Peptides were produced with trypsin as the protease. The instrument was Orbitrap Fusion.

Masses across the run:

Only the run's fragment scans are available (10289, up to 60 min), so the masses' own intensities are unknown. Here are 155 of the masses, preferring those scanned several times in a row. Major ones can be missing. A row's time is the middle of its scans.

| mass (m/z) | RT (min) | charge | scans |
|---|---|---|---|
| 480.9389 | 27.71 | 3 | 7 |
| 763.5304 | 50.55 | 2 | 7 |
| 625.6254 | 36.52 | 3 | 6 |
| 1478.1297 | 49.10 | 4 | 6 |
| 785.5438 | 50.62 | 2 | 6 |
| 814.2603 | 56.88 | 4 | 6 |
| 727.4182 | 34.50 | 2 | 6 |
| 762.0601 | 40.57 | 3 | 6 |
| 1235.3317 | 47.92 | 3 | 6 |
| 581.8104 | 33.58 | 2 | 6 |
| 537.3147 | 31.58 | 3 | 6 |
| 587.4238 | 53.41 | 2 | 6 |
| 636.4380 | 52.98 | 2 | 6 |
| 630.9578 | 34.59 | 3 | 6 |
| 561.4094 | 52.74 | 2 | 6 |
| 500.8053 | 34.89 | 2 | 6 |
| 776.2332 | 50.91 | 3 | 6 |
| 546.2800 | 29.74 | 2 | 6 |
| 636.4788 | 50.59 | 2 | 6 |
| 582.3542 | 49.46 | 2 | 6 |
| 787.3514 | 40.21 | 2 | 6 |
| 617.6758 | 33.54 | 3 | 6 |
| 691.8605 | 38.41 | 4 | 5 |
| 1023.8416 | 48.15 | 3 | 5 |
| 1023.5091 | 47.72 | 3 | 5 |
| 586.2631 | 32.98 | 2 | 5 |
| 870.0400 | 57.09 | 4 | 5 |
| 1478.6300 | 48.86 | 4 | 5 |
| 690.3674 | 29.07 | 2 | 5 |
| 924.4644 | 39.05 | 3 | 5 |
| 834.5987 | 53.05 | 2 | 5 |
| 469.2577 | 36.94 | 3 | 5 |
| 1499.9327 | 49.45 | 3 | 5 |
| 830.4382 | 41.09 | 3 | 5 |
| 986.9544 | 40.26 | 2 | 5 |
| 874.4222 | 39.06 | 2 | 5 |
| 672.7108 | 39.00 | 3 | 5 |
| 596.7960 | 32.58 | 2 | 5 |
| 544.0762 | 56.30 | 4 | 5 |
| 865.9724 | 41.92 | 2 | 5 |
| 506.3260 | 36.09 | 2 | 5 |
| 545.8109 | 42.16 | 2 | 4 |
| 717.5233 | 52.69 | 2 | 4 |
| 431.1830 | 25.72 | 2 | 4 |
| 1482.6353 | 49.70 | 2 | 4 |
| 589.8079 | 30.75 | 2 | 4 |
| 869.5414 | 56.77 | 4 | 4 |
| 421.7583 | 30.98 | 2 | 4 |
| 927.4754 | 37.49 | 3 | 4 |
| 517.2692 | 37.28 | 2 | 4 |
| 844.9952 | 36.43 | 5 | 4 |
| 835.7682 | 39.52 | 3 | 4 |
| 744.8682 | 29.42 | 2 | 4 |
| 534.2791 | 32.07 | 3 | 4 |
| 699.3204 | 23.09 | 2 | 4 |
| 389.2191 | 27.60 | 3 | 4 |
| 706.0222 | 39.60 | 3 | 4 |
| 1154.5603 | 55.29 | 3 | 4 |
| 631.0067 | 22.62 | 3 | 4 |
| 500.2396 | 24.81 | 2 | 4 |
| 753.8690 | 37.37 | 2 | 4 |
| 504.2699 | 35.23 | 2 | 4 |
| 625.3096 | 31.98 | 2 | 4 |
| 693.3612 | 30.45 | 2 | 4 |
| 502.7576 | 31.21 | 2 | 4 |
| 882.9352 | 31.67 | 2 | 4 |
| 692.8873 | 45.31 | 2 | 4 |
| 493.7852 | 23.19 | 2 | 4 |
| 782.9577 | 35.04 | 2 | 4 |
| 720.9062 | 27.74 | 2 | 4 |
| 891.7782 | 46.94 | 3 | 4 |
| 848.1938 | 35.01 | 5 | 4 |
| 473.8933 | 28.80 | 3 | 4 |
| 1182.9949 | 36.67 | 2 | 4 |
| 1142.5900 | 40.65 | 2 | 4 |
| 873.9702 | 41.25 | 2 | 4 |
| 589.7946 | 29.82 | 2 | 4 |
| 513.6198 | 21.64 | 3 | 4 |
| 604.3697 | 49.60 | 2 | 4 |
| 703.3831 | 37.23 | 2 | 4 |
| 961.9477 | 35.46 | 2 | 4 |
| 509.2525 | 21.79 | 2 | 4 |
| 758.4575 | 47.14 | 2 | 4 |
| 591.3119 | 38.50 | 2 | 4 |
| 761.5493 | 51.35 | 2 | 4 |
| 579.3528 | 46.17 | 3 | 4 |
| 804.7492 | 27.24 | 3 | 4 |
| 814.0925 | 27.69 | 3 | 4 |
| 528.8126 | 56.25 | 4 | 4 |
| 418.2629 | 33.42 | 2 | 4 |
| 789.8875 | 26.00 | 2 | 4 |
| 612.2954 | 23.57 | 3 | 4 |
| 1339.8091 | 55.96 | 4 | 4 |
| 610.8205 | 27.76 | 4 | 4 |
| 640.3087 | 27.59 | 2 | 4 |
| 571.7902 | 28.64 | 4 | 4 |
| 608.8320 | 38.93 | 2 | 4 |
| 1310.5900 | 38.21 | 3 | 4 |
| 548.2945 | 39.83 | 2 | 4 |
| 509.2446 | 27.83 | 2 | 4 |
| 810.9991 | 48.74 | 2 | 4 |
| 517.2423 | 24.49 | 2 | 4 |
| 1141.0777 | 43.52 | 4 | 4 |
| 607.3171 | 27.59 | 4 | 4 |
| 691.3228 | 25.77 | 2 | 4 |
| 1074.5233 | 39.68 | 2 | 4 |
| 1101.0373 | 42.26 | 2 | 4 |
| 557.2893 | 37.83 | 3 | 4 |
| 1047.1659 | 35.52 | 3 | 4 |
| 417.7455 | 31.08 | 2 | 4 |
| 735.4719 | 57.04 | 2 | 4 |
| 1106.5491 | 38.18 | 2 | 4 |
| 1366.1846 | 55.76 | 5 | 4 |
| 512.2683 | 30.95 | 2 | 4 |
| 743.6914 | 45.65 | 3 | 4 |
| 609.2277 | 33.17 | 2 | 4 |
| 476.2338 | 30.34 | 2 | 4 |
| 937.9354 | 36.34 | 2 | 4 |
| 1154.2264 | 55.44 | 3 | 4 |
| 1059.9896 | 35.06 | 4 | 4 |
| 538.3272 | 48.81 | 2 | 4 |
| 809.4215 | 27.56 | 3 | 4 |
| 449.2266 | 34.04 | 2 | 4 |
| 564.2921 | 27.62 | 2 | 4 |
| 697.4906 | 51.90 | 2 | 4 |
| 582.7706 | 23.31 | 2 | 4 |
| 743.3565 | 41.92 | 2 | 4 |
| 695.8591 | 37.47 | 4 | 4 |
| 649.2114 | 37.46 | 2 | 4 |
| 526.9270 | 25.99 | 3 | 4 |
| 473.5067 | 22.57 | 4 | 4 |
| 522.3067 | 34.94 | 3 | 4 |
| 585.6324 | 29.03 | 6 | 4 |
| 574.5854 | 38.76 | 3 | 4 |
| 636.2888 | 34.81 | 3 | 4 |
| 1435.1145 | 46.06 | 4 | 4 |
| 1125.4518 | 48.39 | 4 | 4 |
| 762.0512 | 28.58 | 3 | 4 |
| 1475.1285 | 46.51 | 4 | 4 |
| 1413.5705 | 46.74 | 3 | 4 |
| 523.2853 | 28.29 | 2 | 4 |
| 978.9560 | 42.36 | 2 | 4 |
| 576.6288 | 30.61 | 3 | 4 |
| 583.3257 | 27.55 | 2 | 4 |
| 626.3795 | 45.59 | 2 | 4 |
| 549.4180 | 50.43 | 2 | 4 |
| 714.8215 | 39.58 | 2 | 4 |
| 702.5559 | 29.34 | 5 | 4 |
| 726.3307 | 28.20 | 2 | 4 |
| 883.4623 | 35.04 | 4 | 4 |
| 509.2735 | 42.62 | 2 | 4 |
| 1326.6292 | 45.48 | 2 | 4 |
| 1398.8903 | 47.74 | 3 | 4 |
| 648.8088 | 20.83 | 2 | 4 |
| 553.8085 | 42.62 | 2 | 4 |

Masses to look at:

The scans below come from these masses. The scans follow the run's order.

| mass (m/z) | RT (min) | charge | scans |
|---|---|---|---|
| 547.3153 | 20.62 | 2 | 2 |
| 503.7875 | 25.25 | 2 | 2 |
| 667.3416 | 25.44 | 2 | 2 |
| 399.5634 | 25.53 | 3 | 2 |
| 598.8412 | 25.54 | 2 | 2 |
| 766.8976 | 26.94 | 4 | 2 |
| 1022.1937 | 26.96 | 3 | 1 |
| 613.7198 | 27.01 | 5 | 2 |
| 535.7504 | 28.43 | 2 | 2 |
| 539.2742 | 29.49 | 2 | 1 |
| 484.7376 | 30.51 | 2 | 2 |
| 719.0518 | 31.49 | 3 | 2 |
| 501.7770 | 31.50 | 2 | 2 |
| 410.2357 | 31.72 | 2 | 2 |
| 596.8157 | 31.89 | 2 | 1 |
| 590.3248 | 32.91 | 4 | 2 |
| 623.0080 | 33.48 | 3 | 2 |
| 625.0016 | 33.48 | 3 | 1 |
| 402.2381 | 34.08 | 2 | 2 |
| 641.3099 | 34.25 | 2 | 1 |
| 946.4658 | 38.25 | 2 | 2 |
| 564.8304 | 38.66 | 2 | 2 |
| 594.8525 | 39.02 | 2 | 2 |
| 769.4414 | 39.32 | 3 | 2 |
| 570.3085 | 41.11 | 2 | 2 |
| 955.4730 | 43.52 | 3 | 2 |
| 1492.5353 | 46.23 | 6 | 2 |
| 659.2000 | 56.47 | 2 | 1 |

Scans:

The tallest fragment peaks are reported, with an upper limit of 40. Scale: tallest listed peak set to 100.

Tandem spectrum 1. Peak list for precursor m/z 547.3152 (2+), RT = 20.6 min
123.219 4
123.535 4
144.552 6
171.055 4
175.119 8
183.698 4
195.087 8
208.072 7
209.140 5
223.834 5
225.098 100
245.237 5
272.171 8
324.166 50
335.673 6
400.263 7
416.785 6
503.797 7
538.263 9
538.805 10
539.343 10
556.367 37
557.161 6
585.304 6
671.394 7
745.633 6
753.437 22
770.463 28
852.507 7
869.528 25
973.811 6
Ion assignments:
175.119 → y1 +R
272.171 → y2 +P
556.367 → y4 +KR
671.394 → y5 +D
770.463 → y6 +V
869.528 → y7 +V
503.797 → y8++ +H
225.098 → b2 +SH
324.166 → b3 +V
538.263 → b5 +VD
539.343 → y4-NH3
753.437 → y6-NH3
852.507 → y7-NH3
538.805 → p-NH3++
Best hit: SHVVDKRPR
How sure: very strong

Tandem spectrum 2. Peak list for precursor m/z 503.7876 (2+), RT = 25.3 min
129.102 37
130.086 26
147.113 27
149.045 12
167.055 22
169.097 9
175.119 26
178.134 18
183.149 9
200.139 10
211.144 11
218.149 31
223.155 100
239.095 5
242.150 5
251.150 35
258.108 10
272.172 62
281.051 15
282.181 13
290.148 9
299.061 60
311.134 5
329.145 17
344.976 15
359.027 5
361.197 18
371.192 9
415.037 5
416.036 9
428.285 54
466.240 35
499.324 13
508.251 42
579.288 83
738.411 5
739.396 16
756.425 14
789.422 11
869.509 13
Ion assignments:
147.113 → y1 +K
218.149 → y2 +A
428.285 → y4 +PL
499.324 → y5 +A
756.425 → y7 +QE
869.509 → y8 +I
251.150 → b2 +HI
508.251 → b4 +QE
579.288 → b5 +A
290.148 → b5++
789.422 → b7 +PL
129.102 → y1-H2O
130.086 → y1-NH3
200.139 → y2-H2O
738.411 → y7-H2O
739.396 → y7-NH3
361.197 → b3-H2O
223.155 → a2
169.097 → internal AP
183.149 → internal PL-CO
211.144 → internal PL
242.150 → internal IQ
258.108 → internal QE
282.181 → internal APL
311.134 → internal QEA-H2O
329.145 → internal QEA
371.192 → internal IQE
Best hit: HIQEAPLAK
How sure: very strong

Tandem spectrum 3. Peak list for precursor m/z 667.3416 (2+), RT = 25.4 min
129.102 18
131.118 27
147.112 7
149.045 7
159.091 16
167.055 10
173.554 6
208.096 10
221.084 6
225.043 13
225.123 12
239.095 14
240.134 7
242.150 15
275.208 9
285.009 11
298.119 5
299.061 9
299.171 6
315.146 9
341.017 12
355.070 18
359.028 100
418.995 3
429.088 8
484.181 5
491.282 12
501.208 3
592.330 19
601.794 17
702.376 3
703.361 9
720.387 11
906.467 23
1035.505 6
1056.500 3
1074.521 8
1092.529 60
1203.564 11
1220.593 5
Ion assignments:
147.112 → y1 +K
275.208 → y2 +K
491.282 → y4 +SE
592.330 → y5 +T
720.387 → y6 +Q
906.467 → y7 +W
1035.505 → y8 +E
1092.529 → y9 +G
1220.593 → y10 +Q
242.150 → b2 +IQ
299.171 → b3 +G
129.102 → y1-H2O
702.376 → y6-H2O
703.361 → y6-NH3
1074.521 → y9-H2O
1203.564 → y10-NH3
601.794 → y10-H2O++
225.123 → b2-NH3
315.146 → internal WQ
501.208 → internal QGEW
159.091 → imm(W)
Best hit: IQGEWQTSEKK
How sure: very strong

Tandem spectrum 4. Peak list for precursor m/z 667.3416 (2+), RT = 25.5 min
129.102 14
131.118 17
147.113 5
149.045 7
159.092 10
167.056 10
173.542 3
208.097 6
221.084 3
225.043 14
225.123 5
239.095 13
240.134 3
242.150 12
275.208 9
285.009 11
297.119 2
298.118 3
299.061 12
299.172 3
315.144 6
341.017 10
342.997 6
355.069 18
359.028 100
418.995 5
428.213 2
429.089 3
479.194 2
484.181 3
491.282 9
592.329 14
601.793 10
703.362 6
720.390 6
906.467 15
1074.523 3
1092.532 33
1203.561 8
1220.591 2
The same precursor as scan 3 and at about the same time. The peaks in common include scan 3's y1, y2, y4, y5, y6, y7, y9 and y10.
Ion assignments:
147.113 → y1 +K
275.208 → y2 +K
491.282 → y4 +SE
592.329 → y5 +T
720.390 → y6 +Q
906.467 → y7 +W
1092.532 → y9 +GE
1220.591 → y10 +Q
242.150 → b2 +IQ
299.172 → b3 +G
428.213 → b4 +E
129.102 → y1-H2O
703.362 → y6-NH3
1074.523 → y9-H2O
1203.561 → y10-NH3
601.793 → y10-H2O++
225.123 → b2-NH3
159.092 → imm(W)
Best hit: IQGEWQTSEKK
How sure: very strong

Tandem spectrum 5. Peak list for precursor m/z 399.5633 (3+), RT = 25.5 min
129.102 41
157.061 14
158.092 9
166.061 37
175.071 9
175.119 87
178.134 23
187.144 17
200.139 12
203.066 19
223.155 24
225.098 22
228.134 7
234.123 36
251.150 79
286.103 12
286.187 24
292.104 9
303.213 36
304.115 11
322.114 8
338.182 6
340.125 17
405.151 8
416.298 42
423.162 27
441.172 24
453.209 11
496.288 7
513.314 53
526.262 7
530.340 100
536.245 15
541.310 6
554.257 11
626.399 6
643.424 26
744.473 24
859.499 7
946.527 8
Ion assignments:
175.119 → y1 +R
303.213 → y2 +K
416.298 → y3 +L
530.340 → y4 +N
643.424 → y5 +I
744.473 → y6 +T
859.499 → y7 +D
946.527 → y8 +S
251.150 → b2 +LH
338.182 → b3 +S
453.209 → b4 +D
554.257 → b5 +T
158.092 → y1-NH3
286.187 → y2-NH3
200.139 → y3-NH3++
513.314 → y4-NH3
626.399 → y5-NH3
536.245 → b5-H2O
223.155 → a2
526.262 → a5
175.071 → internal SD-CO
203.066 → internal SD
225.098 → internal HS
228.134 → internal IN
286.103 → internal SDT-H2O
304.115 → internal SDT
322.114 → internal HSD-H2O
340.125 → internal HSD
441.172 → internal HSDT
Best hit: LHSDTINLKR
How sure: very strong

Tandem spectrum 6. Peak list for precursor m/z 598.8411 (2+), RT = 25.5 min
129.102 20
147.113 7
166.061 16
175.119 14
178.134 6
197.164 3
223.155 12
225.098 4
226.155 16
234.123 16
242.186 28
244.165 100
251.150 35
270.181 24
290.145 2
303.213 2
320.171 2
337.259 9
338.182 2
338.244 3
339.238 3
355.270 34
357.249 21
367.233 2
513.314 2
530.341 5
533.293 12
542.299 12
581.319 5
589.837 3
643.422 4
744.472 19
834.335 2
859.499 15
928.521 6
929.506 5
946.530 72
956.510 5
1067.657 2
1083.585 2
Same neutral mass as scan 5, at another charge and at about the same time. Shared peaks include that scan's b3, y1, y2, y4, y5, y6, y7 and y8.
Ion assignments:
175.119 → y1 +R
303.213 → y2 +K
530.341 → y4 +NL
643.422 → y5 +I
744.472 → y6 +T
859.499 → y7 +D
946.530 → y8 +S
1083.585 → y9 +H
542.299 → y9++
251.150 → b2 +LH
338.182 → b3 +S
513.314 → y4-NH3
928.521 → y8-H2O
929.506 → y8-NH3
533.293 → y9-H2O++
320.171 → b3-H2O
223.155 → a2
589.837 → p-H2O++
225.098 → internal HS
242.186 → internal LK
Best hit: LHSDTINLKR
How sure: very strong

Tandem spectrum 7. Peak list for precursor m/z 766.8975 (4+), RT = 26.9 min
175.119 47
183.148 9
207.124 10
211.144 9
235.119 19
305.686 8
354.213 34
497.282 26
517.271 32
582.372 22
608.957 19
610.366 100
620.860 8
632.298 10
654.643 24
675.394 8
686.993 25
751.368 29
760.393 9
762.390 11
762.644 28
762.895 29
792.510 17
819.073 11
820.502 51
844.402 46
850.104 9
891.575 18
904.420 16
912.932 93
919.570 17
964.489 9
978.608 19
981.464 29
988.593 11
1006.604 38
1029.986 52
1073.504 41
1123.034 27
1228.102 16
Ion assignments:
175.119 → y1 +R
517.271 → y4 +NID
632.298 → y5 +D
760.393 → y6 +K
751.368 → y13++
844.402 → y15++ +AD
912.932 → y16++ +H
608.957 → y16+++
981.464 → y17++ +H
654.643 → y17+++
1029.986 → y18++ +P
686.993 → y18+++
1073.504 → y19++ +S
1123.034 → y20++ +V
1228.102 → y22++ +PI
819.073 → y22+++
497.282 → b5
610.366 → b6 +I
305.686 → b6++
354.213 → b7++ +P
820.502 → b8 +I
919.570 → b9 +V
1006.604 → b10 +S
620.860 → b12++ +PH
850.104 → b24+++
904.420 → y16-NH3++
988.593 → b10-H2O
582.372 → a6
792.510 → a8
891.575 → a9
978.608 → a10
762.390 → p-H2O++++
762.644 → p-NH3++++
183.148 → internal IP-CO
207.124 → internal PH-CO
211.144 → internal IP
235.119 → internal PH
762.895 → p-NH3++++ iso1
Best hit: RPTAAIPIVSPHHADRPANSSEKDNIDR
How sure: very strong

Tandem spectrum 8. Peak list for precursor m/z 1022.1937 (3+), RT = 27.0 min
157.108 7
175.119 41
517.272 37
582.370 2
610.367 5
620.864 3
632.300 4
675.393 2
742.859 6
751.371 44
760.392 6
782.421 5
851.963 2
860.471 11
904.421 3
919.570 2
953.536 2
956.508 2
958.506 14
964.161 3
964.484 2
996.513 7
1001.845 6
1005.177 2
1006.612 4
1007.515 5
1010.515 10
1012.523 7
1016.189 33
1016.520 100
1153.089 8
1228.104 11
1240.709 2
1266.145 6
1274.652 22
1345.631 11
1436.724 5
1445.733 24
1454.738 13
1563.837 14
The same neutral mass as scan 7, in a different charge state and at about the same time. The peaks in common include scan 7's b10, b12++, y1, y4, y5, y6, y13++ and y22++.
Ion assignments:
175.119 → y1 +R
517.272 → y4 +NID
632.300 → y5 +D
760.392 → y6 +K
1345.631 → y12
751.371 → y13++ +R
1228.104 → y22++
1454.738 → y27++
610.367 → b6
919.570 → b9 +PIV
1006.612 → b10 +S
1240.709 → b12 +PH
620.864 → b12++
1563.837 → b15 +HAD
782.421 → b15++
860.471 → b16++ +R
1153.089 → b22++
1274.652 → b24++ +KD
1445.733 → b27++ +NID
157.108 → y1-H2O
742.859 → y13-NH3++
904.421 → y16-NH3++
851.963 → b16-NH3++
1266.145 → b24-NH3++
1436.724 → b27-H2O++
582.370 → a6
1016.189 → p-H2O+++
1016.520 → p-NH3+++
Best hit: RPTAAIPIVSPHHADRPANSSEKDNIDR
How sure: strong

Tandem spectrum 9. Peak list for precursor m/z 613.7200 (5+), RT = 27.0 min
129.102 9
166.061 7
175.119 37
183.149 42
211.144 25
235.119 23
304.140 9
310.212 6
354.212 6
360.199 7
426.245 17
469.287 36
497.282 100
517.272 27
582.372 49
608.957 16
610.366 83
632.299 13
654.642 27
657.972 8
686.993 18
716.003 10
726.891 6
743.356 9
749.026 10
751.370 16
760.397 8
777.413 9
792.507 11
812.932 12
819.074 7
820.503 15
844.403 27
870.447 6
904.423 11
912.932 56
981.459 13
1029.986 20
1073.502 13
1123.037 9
The same neutral mass as scan 7, at another charge and at about the same time. The peaks in common include scan 7's y16+++, y17++, y17+++, y18++, y18+++, y19++, y20++ and y22+++.
Ion assignments:
175.119 → y1 +R
517.272 → y4 +NID
632.299 → y5 +D
760.397 → y6 +K
751.370 → y13++
844.403 → y15++ +AD
912.932 → y16++ +H
608.957 → y16+++
981.459 → y17++ +H
654.642 → y17+++
1029.986 → y18++ +P
686.993 → y18+++
1073.502 → y19++ +S
716.003 → y19+++
1123.037 → y20++ +V
749.026 → y20+++
819.074 → y22+++ +PI
426.245 → b4
497.282 → b5 +A
610.366 → b6 +I
354.212 → b7++ +P
820.503 → b8 +I
904.423 → y16-NH3++
469.287 → a5
582.372 → a6
792.507 → a8
183.149 → internal IP-CO
211.144 → internal IP
235.119 → internal PH
310.212 → internal PIV
Best hit: RPTAAIPIVSPHHADRPANSSEKDNIDR
How sure: very strong

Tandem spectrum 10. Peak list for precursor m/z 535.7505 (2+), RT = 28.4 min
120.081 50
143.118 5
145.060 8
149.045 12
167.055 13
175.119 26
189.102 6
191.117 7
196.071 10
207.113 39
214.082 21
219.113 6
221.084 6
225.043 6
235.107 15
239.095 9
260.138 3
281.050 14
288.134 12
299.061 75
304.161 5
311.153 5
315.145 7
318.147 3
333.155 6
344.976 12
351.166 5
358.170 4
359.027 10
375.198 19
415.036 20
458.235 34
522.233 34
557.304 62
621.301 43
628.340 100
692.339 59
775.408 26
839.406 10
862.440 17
Ion assignments:
175.119 → y1 +R
304.161 → y2 +E
375.198 → y3 +A
522.233 → y4 +M(ox)
621.301 → y5 +V
311.153 → y5++
692.339 → y6 +A
839.406 → y7 +F
145.060 → b2 +GS
358.170 → y3-NH3
458.235 → y4-CH4SO
557.304 → y5-CH4SO
628.340 → y6-CH4SO
775.408 → y7-CH4SO
862.440 → y8-CH4SO
214.082 → b3-H2O
318.147 → internal AVM(ox)
120.081 → imm(F)
Best hit: GSSFAVM(ox)AER
How sure: very strong

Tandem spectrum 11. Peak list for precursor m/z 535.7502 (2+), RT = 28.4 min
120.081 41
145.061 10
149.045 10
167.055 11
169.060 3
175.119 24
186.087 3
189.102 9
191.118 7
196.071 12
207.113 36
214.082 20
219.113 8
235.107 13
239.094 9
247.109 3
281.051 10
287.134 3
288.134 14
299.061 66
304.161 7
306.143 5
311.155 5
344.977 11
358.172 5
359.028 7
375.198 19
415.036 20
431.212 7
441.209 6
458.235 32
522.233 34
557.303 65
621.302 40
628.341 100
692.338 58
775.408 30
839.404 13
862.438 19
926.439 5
The same precursor as scan 10 and at about the same time. The peaks in common include that scan's y1, y2, y3, y4, y5, y5++, y6 and y7.
Ion assignments:
175.119 → y1 +R
304.161 → y2 +E
375.198 → y3 +A
522.233 → y4 +M(ox)
621.302 → y5 +V
311.155 → y5++
692.338 → y6 +A
839.404 → y7 +F
926.439 → y8 +S
145.061 → b2 +GS
287.134 → y2-NH3
358.172 → y3-NH3
458.235 → y4-CH4SO
557.303 → y5-CH4SO
628.341 → y6-CH4SO
775.408 → y7-CH4SO
862.438 → y8-CH4SO
214.082 → b3-H2O
288.134 → internal SFA-H2O
306.143 → internal SFA
120.081 → imm(F)
Best hit: GSSFAVM(ox)AER
How sure: very strong

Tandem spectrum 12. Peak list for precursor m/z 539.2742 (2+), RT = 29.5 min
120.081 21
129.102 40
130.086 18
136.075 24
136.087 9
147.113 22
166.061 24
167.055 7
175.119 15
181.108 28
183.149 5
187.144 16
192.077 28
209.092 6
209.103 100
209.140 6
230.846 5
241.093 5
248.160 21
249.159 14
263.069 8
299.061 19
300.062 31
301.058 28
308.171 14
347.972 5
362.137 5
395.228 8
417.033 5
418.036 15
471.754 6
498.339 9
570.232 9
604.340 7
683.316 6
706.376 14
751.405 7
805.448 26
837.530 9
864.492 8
Ion assignments:
147.113 → y1 +K
248.160 → y2 +T
395.228 → y3 +F
209.103 → b2 +AH
308.171 → b3 +V
570.232 → b5 +DM(ox)
683.316 → b6 +L
129.102 → y1-H2O
130.086 → y1-NH3
706.376 → y6-CH4SO
805.448 → y7-CH4SO
181.108 → a2
362.137 → internal VDM(ox)
120.081 → imm(F)
Best hit: AHVDM(ox)LFTK
How sure: strong

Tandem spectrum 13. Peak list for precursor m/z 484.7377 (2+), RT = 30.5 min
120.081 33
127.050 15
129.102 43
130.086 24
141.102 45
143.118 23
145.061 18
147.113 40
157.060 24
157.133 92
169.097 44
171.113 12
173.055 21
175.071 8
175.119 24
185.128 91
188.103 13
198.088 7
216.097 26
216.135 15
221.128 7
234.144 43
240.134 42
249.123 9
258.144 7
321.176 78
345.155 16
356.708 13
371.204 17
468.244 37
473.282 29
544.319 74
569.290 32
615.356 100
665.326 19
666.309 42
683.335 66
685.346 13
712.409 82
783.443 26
Ion assignments:
147.113 → y1 +K
234.144 → y2 +S
321.176 → y3 +S
468.244 → y4 +F
569.290 → y5 +T
683.335 → y6 +N
173.055 → b2 +DG
129.102 → y1-H2O
130.086 → y1-NH3
216.135 → y2-H2O
665.326 → y6-H2O
666.309 → y6-NH3
145.061 → a2
258.144 → a3
120.081 → imm(F)
Best hit: DGLNTFSSK
How sure: very strong

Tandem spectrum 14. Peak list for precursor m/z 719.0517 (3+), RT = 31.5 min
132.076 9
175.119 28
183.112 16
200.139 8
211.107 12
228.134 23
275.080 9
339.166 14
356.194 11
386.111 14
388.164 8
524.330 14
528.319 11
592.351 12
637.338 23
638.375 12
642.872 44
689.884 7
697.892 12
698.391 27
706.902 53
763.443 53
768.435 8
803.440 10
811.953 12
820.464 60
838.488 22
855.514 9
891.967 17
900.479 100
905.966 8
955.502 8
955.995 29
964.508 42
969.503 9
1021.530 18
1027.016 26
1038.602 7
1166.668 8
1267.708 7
Ion assignments:
175.119 → y1 +R
855.514 → y7
528.319 → y9++ +TV
592.351 → y10++ +Q
642.872 → y11++ +T
706.902 → y12++ +Q
763.443 → y13++ +L
820.464 → y14++ +N
900.479 → y15++ +C(cam)
964.508 → y16++ +Q
1021.530 → y17++ +N
228.134 → b2 +LN
356.194 → b3 +Q
524.330 → y4-NH3
638.375 → y5-NH3
838.488 → y7-NH3
1038.602 → y9-NH3
1166.668 → y10-NH3
1267.708 → y11-NH3
697.892 → y12-H2O++
698.391 → y12-NH3++
811.953 → y14-NH3++
891.967 → y15-NH3++
955.502 → y16-H2O++
955.995 → y16-NH3++
211.107 → b2-NH3
339.166 → b3-NH3
200.139 → a2
275.080 → internal C(cam)N
388.164 → internal C(cam)NL
Best hit: LNQC(cam)NLQTQTVTVNPIRR
How sure: very strong

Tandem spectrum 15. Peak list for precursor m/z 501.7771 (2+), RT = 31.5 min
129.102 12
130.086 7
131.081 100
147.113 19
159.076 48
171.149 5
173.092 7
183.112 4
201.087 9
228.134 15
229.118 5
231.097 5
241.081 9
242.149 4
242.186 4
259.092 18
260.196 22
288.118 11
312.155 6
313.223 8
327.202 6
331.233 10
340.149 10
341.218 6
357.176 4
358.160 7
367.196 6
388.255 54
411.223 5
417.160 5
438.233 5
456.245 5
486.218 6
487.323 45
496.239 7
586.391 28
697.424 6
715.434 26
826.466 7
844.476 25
Ion assignments:
147.113 → y1 +K
260.196 → y2 +L
331.233 → y3 +A
388.255 → y4 +G
487.323 → y5 +V
586.391 → y6 +V
715.434 → y7 +E
844.476 → y8 +E
159.076 → b2 +SA
288.118 → b3 +E
417.160 → b4 +E
129.102 → y1-H2O
130.086 → y1-NH3
242.186 → y2-H2O
313.223 → y3-H2O
697.424 → y7-H2O
826.466 → y8-H2O
131.081 → a2
173.092 → internal AE-CO
201.087 → internal AE
228.134 → internal VGA
229.118 → internal EV
231.097 → internal EE-CO
241.081 → internal EE-H2O
242.149 → internal GAL
259.092 → internal EE
327.202 → internal VVGA
340.149 → internal EEV-H2O
341.218 → internal VGAL
358.160 → internal EEV
Best hit: SAEEVVGALK
How sure: very strong

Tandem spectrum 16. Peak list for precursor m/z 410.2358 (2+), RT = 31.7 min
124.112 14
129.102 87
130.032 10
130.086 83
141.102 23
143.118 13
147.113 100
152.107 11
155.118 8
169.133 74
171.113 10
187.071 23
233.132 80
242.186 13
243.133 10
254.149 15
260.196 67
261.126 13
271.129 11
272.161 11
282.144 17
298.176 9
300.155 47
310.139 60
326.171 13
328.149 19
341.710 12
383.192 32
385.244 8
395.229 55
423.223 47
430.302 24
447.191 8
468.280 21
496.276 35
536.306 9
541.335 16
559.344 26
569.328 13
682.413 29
Ion assignments:
147.113 → y1 +K
260.196 → y2 +L
430.302 → y4 +GI
559.344 → y5 +E
261.126 → b2 +M(ox)I
447.191 → b4 +EG
129.102 → y1-H2O
130.086 → y1-NH3
242.186 → y2-H2O
541.335 → y5-H2O
326.171 → b3-CH4SO
383.192 → b4-CH4SO
496.276 → b5-CH4SO
233.132 → a2
282.144 → internal IEG-H2O
300.155 → internal IEG
Best hit: M(ox)IEGILK
How sure: very strong

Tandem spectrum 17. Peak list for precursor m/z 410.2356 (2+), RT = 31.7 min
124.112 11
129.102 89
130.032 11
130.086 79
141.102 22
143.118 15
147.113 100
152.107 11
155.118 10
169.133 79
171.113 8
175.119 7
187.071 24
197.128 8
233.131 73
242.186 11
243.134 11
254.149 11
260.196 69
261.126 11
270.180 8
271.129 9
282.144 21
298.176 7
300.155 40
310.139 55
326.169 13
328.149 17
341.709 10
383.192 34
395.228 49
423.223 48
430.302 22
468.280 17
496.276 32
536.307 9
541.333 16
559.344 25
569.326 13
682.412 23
Same precursor as scan 16 and at about the same time. The peaks in common include that scan's b2, y1, y2, y4 and y5.
Ion assignments:
147.113 → y1 +K
260.196 → y2 +L
430.302 → y4 +GI
559.344 → y5 +E
261.126 → b2 +M(ox)I
129.102 → y1-H2O
130.086 → y1-NH3
242.186 → y2-H2O
541.333 → y5-H2O
197.128 → b2-CH4SO
326.169 → b3-CH4SO
383.192 → b4-CH4SO
496.276 → b5-CH4SO
233.131 → a2
282.144 → internal IEG-H2O
300.155 → internal IEG
Best hit: M(ox)IEGILK
How sure: very strong

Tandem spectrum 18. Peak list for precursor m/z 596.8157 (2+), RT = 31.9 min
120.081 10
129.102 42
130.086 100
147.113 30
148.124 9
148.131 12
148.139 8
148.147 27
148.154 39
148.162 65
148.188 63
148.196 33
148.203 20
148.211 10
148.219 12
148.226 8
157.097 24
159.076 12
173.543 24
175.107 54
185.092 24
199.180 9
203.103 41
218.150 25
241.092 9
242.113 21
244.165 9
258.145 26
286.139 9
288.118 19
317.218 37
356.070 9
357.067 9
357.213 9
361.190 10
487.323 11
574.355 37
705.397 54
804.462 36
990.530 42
Ion assignments:
147.113 → y1 +K
218.150 → y2 +A
317.218 → y3 +V
487.323 → y5 +GI
574.355 → y6 +S
705.397 → y7 +M
804.462 → y8 +V
990.530 → y10 +GE
203.103 → b2 +TT
129.102 → y1-H2O
130.086 → y1-NH3
185.092 → b2-H2O
242.113 → b3-H2O
175.107 → a2
159.076 → internal TG
258.145 → internal SGI
286.139 → internal GEV
288.118 → internal TGE
357.213 → internal SGIV
Best hit: TTGEVMSGIVAK
How sure: very strong

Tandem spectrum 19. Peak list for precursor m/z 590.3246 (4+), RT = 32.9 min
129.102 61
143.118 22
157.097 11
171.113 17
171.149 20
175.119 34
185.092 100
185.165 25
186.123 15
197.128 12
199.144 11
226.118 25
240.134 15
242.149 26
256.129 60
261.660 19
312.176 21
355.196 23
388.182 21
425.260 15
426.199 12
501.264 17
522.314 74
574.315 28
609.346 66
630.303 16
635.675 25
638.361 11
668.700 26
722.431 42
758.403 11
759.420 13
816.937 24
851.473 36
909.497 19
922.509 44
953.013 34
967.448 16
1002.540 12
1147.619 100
Ion assignments:
175.119 → y1 +R
312.176 → y2 +H
425.260 → y3 +I
522.314 → y4 +P
261.660 → y4++
609.346 → y5 +S
722.431 → y6 +I
851.473 → y7 +E
922.509 → y8 +A
1147.619 → y10 +PQ
574.315 → y10++
638.361 → y11++ +K
759.420 → y13++ +IE
816.937 → y14++ +D
909.497 → y16++ +GK
953.013 → y17++ +S
635.675 → y17+++
1002.540 → y18++ +V
668.700 → y18+++
185.092 → b2 +(ac)-AA
256.129 → b3 +A
355.196 → b4 +V
157.097 → a2
143.118 → internal AV-CO
171.113 → internal AV
171.149 → internal VV-CO
186.123 → internal GK
199.144 → internal VV
226.118 → internal PQ
242.149 → internal AAV
388.182 → internal SGKD
426.199 → internal PQAE
Best hit: (ac)-AAAVVSGKDIEKPQAEISPIHR
How sure: very strong

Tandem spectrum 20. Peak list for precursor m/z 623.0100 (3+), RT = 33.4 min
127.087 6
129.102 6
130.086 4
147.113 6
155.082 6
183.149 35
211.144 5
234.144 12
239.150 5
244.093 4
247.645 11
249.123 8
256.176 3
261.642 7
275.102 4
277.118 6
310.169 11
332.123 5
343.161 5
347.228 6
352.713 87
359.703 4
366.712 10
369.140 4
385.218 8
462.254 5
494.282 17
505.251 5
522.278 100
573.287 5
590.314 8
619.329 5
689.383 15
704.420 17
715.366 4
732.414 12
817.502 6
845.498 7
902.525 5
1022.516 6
Ion assignments:
147.113 → y1 +K
234.144 → y2 +S
347.228 → y3 +L
462.254 → y4 +D
590.314 → y5 +Q
689.383 → y6 +V
1022.516 → y9 +GP(ox)Y
256.176 → b2 +VR
385.218 → b3 +E
522.278 → b4 +H
261.642 → b4++
619.329 → b5 +P
310.169 → b5++
732.414 → b6 +I
366.712 → b6++
845.498 → b7 +L
902.525 → b8 +G
129.102 → y1-H2O
130.086 → y1-NH3
573.287 → y5-NH3
239.150 → b2-NH3
505.251 → b4-NH3
494.282 → a4
704.420 → a6
817.502 → a7
183.149 → internal PI-CO
211.144 → internal PI
244.093 → internal QD
249.123 → internal P(ox)Y-CO
277.118 → internal P(ox)Y
343.161 → internal VQD
Best hit: VREHPILGP(ox)YVQDLSK
How sure: moderate

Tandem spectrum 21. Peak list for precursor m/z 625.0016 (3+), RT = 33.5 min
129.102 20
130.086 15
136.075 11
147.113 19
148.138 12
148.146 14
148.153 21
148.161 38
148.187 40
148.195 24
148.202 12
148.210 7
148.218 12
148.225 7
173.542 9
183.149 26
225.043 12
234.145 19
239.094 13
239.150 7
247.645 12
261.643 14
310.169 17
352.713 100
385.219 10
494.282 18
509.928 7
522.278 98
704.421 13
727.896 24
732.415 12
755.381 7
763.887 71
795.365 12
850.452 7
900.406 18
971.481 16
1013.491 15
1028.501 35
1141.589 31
Ion assignments:
147.113 → y1 +K
234.145 → y2 +S
971.481 → y8
1028.501 → y9 +G
1141.589 → y10 +L
385.219 → b3 +VRE
522.278 → b4 +H
261.643 → b4++
310.169 → b5++ +P
732.415 → b6 +I
763.887 → b13++
129.102 → y1-H2O
130.086 → y1-NH3
239.150 → b2-NH3
755.381 → b13-NH3++
494.282 → a4
704.421 → a6
136.075 → imm(Y)
Best hit: VREHPILGPYVQDLSK + a sodium ion in place of a proton (+21.982 Da) (site open)
How sure: strong

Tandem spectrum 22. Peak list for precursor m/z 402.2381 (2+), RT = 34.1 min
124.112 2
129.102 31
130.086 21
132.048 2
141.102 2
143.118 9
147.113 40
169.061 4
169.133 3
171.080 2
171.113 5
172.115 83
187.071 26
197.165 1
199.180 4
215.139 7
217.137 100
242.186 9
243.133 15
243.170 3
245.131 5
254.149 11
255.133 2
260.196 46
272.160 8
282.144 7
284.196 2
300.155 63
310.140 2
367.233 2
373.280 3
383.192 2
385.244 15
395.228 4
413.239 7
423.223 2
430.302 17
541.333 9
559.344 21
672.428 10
Relative to scan 17, this peptide measures about 16.00 Da lighter. Recurring here: scan 17's y1, y2, y4 and y5. Moved by the same mass: scan 17's b2 to 245.131.
Ion assignments:
147.113 → y1 +K
260.196 → y2 +L
373.280 → y3 +I
430.302 → y4 +G
559.344 → y5 +E
672.428 → y6 +I
245.131 → b2 +MI
129.102 → y1-H2O
130.086 → y1-NH3
242.186 → y2-H2O
243.170 → y2-NH3
541.333 → y5-H2O
217.137 → a2
143.118 → internal GI-CO
169.061 → internal EG-H2O
171.113 → internal GI
187.071 → internal EG
215.139 → internal IE-CO
243.133 → internal IE
282.144 → internal IEG-H2O
284.196 → internal GIL
300.155 → internal IEG
413.239 → internal IEGI
Best hit: MIEGILK
How sure: very strong

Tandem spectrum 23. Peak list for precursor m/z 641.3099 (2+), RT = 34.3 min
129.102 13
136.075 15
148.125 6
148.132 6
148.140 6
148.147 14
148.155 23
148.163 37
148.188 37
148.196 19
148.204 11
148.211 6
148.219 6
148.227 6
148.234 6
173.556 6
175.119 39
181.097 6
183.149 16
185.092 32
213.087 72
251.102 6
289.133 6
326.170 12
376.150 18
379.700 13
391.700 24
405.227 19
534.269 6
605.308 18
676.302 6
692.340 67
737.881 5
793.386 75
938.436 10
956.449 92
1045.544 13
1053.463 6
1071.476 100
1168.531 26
Ion assignments:
175.119 → y1 +R
405.227 → y3 +VM
534.269 → y4 +E
605.308 → y5 +A
692.340 → y6 +S
793.386 → y7 +T
956.449 → y8 +Y
1071.476 → y9 +D
1168.531 → y10 +P
326.170 → b3 +LPD
289.133 → y2-NH3
938.436 → y8-H2O
1053.463 → y9-H2O
183.149 → a2
185.092 → internal PD-CO
213.087 → internal PD
376.150 → internal PDY
136.075 → imm(Y)
Best hit: LPDYTSAEVMR
How sure: very strong

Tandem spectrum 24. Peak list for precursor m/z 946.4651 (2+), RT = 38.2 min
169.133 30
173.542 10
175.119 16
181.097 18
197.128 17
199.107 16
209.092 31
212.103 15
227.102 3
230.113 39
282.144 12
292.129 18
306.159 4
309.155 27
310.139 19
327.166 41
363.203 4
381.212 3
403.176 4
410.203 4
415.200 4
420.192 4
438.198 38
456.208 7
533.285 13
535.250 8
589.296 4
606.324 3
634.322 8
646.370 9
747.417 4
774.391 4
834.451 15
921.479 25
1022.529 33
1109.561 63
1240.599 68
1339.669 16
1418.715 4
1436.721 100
Ion assignments:
175.119 → y1 +R
306.159 → y2 +M
533.285 → y4 +LN
646.370 → y5 +I
747.417 → y6 +T
834.451 → y7 +S
921.479 → y8 +S
1022.529 → y9 +T
1109.561 → y10 +S
1240.599 → y11 +M
1339.669 → y12 +V
1436.721 → y13 +P
227.102 → b2 +EP
456.208 → b4 +TQ
403.176 → y3-NH3
1418.715 → y13-H2O
209.092 → b2-H2O
310.139 → b3-H2O
438.198 → b4-H2O
535.250 → b5-H2O
634.322 → b6-H2O
199.107 → a2
169.133 → internal PV-CO
197.128 → internal PV
212.103 → internal TQ-H2O
230.113 → internal TQ
309.155 → internal PTQ-H2O
327.166 → internal PTQ
415.200 → internal PVMS
Best hit: EPTQPVMSTSSTILNMR
How sure: very strong

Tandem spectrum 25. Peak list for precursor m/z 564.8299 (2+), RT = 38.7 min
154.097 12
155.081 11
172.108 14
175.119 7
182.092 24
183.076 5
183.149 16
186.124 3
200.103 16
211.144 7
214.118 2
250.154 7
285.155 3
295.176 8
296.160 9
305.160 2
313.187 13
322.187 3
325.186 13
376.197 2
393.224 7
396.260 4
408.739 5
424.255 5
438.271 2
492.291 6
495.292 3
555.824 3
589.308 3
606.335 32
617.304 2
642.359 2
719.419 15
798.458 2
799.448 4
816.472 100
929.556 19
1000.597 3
Ion assignments:
175.119 → y1 +R
322.187 → y2 +F
393.224 → y3 +A
492.291 → y4 +V
606.335 → y5 +N
719.419 → y6 +I
816.472 → y7 +P
408.739 → y7++
929.556 → y8 +L
1000.597 → y9 +A
200.103 → b2 +QA
313.187 → b3 +L
305.160 → y2-NH3
376.197 → y3-NH3
589.308 → y5-NH3
799.448 → y7-NH3
182.092 → b2-H2O
183.076 → b2-NH3
295.176 → b3-H2O
296.160 → b3-NH3
172.108 → a2
555.824 → p-H2O++
183.149 → internal LP-CO
186.124 → internal NV-CO
211.144 → internal LP
214.118 → internal NV
285.155 → internal NVA
325.186 → internal PIN
424.255 → internal PINV
438.271 → internal LPIN
495.292 → internal PINVA
642.359 → internal PINVAF
Best hit: QALPINVAFR
How sure: very strong

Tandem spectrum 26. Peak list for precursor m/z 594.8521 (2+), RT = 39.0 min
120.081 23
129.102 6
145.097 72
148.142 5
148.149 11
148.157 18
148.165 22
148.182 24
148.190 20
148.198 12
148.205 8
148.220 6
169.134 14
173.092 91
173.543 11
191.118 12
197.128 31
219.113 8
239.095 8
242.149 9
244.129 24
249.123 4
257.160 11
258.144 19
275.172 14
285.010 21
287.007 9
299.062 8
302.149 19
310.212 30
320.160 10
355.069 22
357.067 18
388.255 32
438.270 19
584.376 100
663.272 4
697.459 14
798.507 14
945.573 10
Ion assignments:
275.172 → y2 +QK
388.255 → y3 +I
584.376 → y5 +PV
697.459 → y6 +I
798.507 → y7 +T
945.573 → y8 +F
173.092 → b2 +TA
244.129 → b3 +A
129.102 → y1-H2O
257.160 → y2-H2O
258.144 → y2-NH3
145.097 → a2
169.134 → internal PV-CO
191.118 → internal AF-CO
197.128 → internal PV
219.113 → internal AF
242.149 → internal IQ
249.123 → internal FT
302.149 → internal AFT-H2O
310.212 → internal IPV
320.160 → internal AFT
438.270 → internal PVIQ
120.081 → imm(F)
Best hit: TAAFTIPVIQK
How sure: very strong

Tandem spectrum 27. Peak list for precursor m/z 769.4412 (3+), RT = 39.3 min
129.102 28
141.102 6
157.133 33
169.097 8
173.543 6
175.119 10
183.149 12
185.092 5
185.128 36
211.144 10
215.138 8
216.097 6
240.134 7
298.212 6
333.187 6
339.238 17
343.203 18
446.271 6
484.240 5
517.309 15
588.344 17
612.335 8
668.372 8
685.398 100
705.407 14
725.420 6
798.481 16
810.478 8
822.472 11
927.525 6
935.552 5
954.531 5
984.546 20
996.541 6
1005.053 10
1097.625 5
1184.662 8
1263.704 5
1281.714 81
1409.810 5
Ion assignments:
175.119 → y1 +R
333.187 → y3 +SA
446.271 → y4 +L
517.309 → y5 +A
588.344 → y6 +A
685.398 → y7 +P
343.203 → y7++
798.481 → y8 +L
927.525 → y9 +E
984.546 → y10 +G
1097.625 → y11 +L
1184.662 → y12 +S
1281.714 → y13 +P
1409.810 → y14 +K
705.407 → y14++
810.478 → y16++ +PI
954.531 → y19++ +NSS
1005.053 → y20++ +T
185.128 → b2 +AI
298.212 → b3 +I
668.372 → y7-NH3
1263.704 → y13-H2O
996.541 → y20-NH3++
157.133 → a2
141.102 → internal PA-CO
169.097 → internal PA
183.149 → internal PI-CO
185.092 → internal SP
211.144 → internal PI
215.138 → internal IT
216.097 → internal TN
240.134 → internal PAA
339.238 → internal PIK
484.240 → internal PSLGE
Best hit: AIITNSSPIKPSLGELPAALSAR
How sure: very strong

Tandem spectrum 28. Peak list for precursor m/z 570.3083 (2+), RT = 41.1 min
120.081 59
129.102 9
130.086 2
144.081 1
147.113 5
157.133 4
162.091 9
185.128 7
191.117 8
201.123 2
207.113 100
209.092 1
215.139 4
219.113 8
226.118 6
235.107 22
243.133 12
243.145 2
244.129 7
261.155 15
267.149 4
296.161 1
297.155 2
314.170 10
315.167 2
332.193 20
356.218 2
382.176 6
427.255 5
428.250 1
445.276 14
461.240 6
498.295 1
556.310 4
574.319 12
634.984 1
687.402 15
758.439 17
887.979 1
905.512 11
Ion assignments:
147.113 → y1 +K
261.155 → y2 +N
332.193 → y3 +A
445.276 → y4 +L
574.319 → y5 +E
687.402 → y6 +L
758.439 → y7 +A
905.512 → y8 +F
235.107 → b2 +SF
382.176 → b3 +F
129.102 → y1-H2O
130.086 → y1-NH3
243.145 → y2-H2O
244.129 → y2-NH3
315.167 → y3-NH3
428.250 → y4-NH3
556.310 → y5-H2O
207.113 → a2
157.133 → internal AL-CO
185.128 → internal AL
191.117 → internal FA-CO
215.139 → internal LE-CO
219.113 → internal FA
243.133 → internal LE
296.161 → internal ALE-H2O
314.170 → internal ALE
356.218 → internal LEL
427.255 → internal ALEL
461.240 → internal FALE
120.081 → imm(F)
Best hit: SFFALELANK
How sure: very strong

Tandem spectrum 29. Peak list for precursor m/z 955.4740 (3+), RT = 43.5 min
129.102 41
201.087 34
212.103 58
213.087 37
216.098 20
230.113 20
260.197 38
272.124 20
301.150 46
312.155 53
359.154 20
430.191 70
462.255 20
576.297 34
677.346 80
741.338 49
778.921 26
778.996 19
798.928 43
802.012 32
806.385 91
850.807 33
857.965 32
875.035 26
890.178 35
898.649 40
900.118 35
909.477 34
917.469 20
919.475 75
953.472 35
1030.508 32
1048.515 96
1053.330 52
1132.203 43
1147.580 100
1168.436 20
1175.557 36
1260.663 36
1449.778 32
Ion assignments:
260.197 → y2 +LK
462.255 → y4 +SD
576.297 → y5 +N
677.346 → y6 +T
806.385 → y7 +E
919.475 → y8 +L
1048.515 → y9 +E
1147.580 → y10 +V
1260.663 → y11 +L
230.113 → b3 +ASA
301.150 → b4 +A
430.191 → b5 +E
741.338 → b8 +PDV
129.102 → y1-H2O
1030.508 → y9-H2O
212.103 → b3-H2O
201.087 → internal AE
213.087 → internal PD
216.098 → internal SQ
272.124 → internal AAE
312.155 → internal PDV
359.154 → internal SAAE
Best hit: ASAAEPDVFETSISQALVELETNSDLK
How sure: very strong

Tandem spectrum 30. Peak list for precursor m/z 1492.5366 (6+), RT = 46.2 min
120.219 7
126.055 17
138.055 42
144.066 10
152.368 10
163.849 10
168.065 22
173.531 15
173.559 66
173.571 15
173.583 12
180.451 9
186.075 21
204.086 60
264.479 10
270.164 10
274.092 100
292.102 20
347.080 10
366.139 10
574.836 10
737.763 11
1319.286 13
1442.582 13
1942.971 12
Ion assignments: -
Best hit: no reliable match

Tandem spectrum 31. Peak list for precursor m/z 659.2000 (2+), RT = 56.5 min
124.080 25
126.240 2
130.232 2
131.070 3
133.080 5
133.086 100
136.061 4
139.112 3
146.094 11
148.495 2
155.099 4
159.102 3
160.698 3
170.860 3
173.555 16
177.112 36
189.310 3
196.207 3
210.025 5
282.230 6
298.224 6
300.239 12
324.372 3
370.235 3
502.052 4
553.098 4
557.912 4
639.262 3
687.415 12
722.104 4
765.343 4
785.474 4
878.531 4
Ion assignments: -
Best hit: unassigned

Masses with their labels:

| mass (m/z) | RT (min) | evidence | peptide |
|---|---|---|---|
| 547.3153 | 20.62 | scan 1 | SHVVDKRPR |
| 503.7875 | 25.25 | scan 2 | HIQEAPLAK |
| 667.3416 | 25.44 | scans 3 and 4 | IQGEWQTSEKK |
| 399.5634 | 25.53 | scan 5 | LHSDTINLKR |
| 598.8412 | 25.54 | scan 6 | LHSDTINLKR |
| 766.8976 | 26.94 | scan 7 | RPTAAIPIVSPHHADRPANSSEKDNIDR |
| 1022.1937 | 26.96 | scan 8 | RPTAAIPIVSPHHADRPANSSEKDNIDR |
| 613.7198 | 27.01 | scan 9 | RPTAAIPIVSPHHADRPANSSEKDNIDR |
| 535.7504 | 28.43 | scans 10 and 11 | GSSFAVM(ox)AER |
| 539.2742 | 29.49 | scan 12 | AHVDM(ox)LFTK |
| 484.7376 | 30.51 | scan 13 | DGLNTFSSK |
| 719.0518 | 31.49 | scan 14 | LNQC(cam)NLQTQTVTVNPIRR |
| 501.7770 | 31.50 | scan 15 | SAEEVVGALK |
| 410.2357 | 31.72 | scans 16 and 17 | M(ox)IEGILK |
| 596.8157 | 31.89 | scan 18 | TTGEVMSGIVAK |
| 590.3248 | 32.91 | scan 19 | (ac)-AAAVVSGKDIEKPQAEISPIHR |
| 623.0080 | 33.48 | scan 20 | VREHPILGP(ox)YVQDLSK (uncertain) |
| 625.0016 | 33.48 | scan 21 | VREHPILGPYVQDLSK + a sodium ion in place of a proton (+21.982 Da) (site open) |
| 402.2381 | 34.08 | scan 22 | MIEGILK |
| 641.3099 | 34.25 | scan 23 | LPDYTSAEVMR |
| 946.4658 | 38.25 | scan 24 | EPTQPVMSTSSTILNMR |
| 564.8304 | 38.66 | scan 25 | QALPINVAFR |
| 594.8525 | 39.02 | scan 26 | TAAFTIPVIQK |
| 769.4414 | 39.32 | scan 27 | AIITNSSPIKPSLGELPAALSAR |
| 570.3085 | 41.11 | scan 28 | SFFALELANK |
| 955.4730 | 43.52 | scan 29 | ASAAEPDVFETSISQALVELETNSDLK |
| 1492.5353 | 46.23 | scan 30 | no label |
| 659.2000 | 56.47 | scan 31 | no label |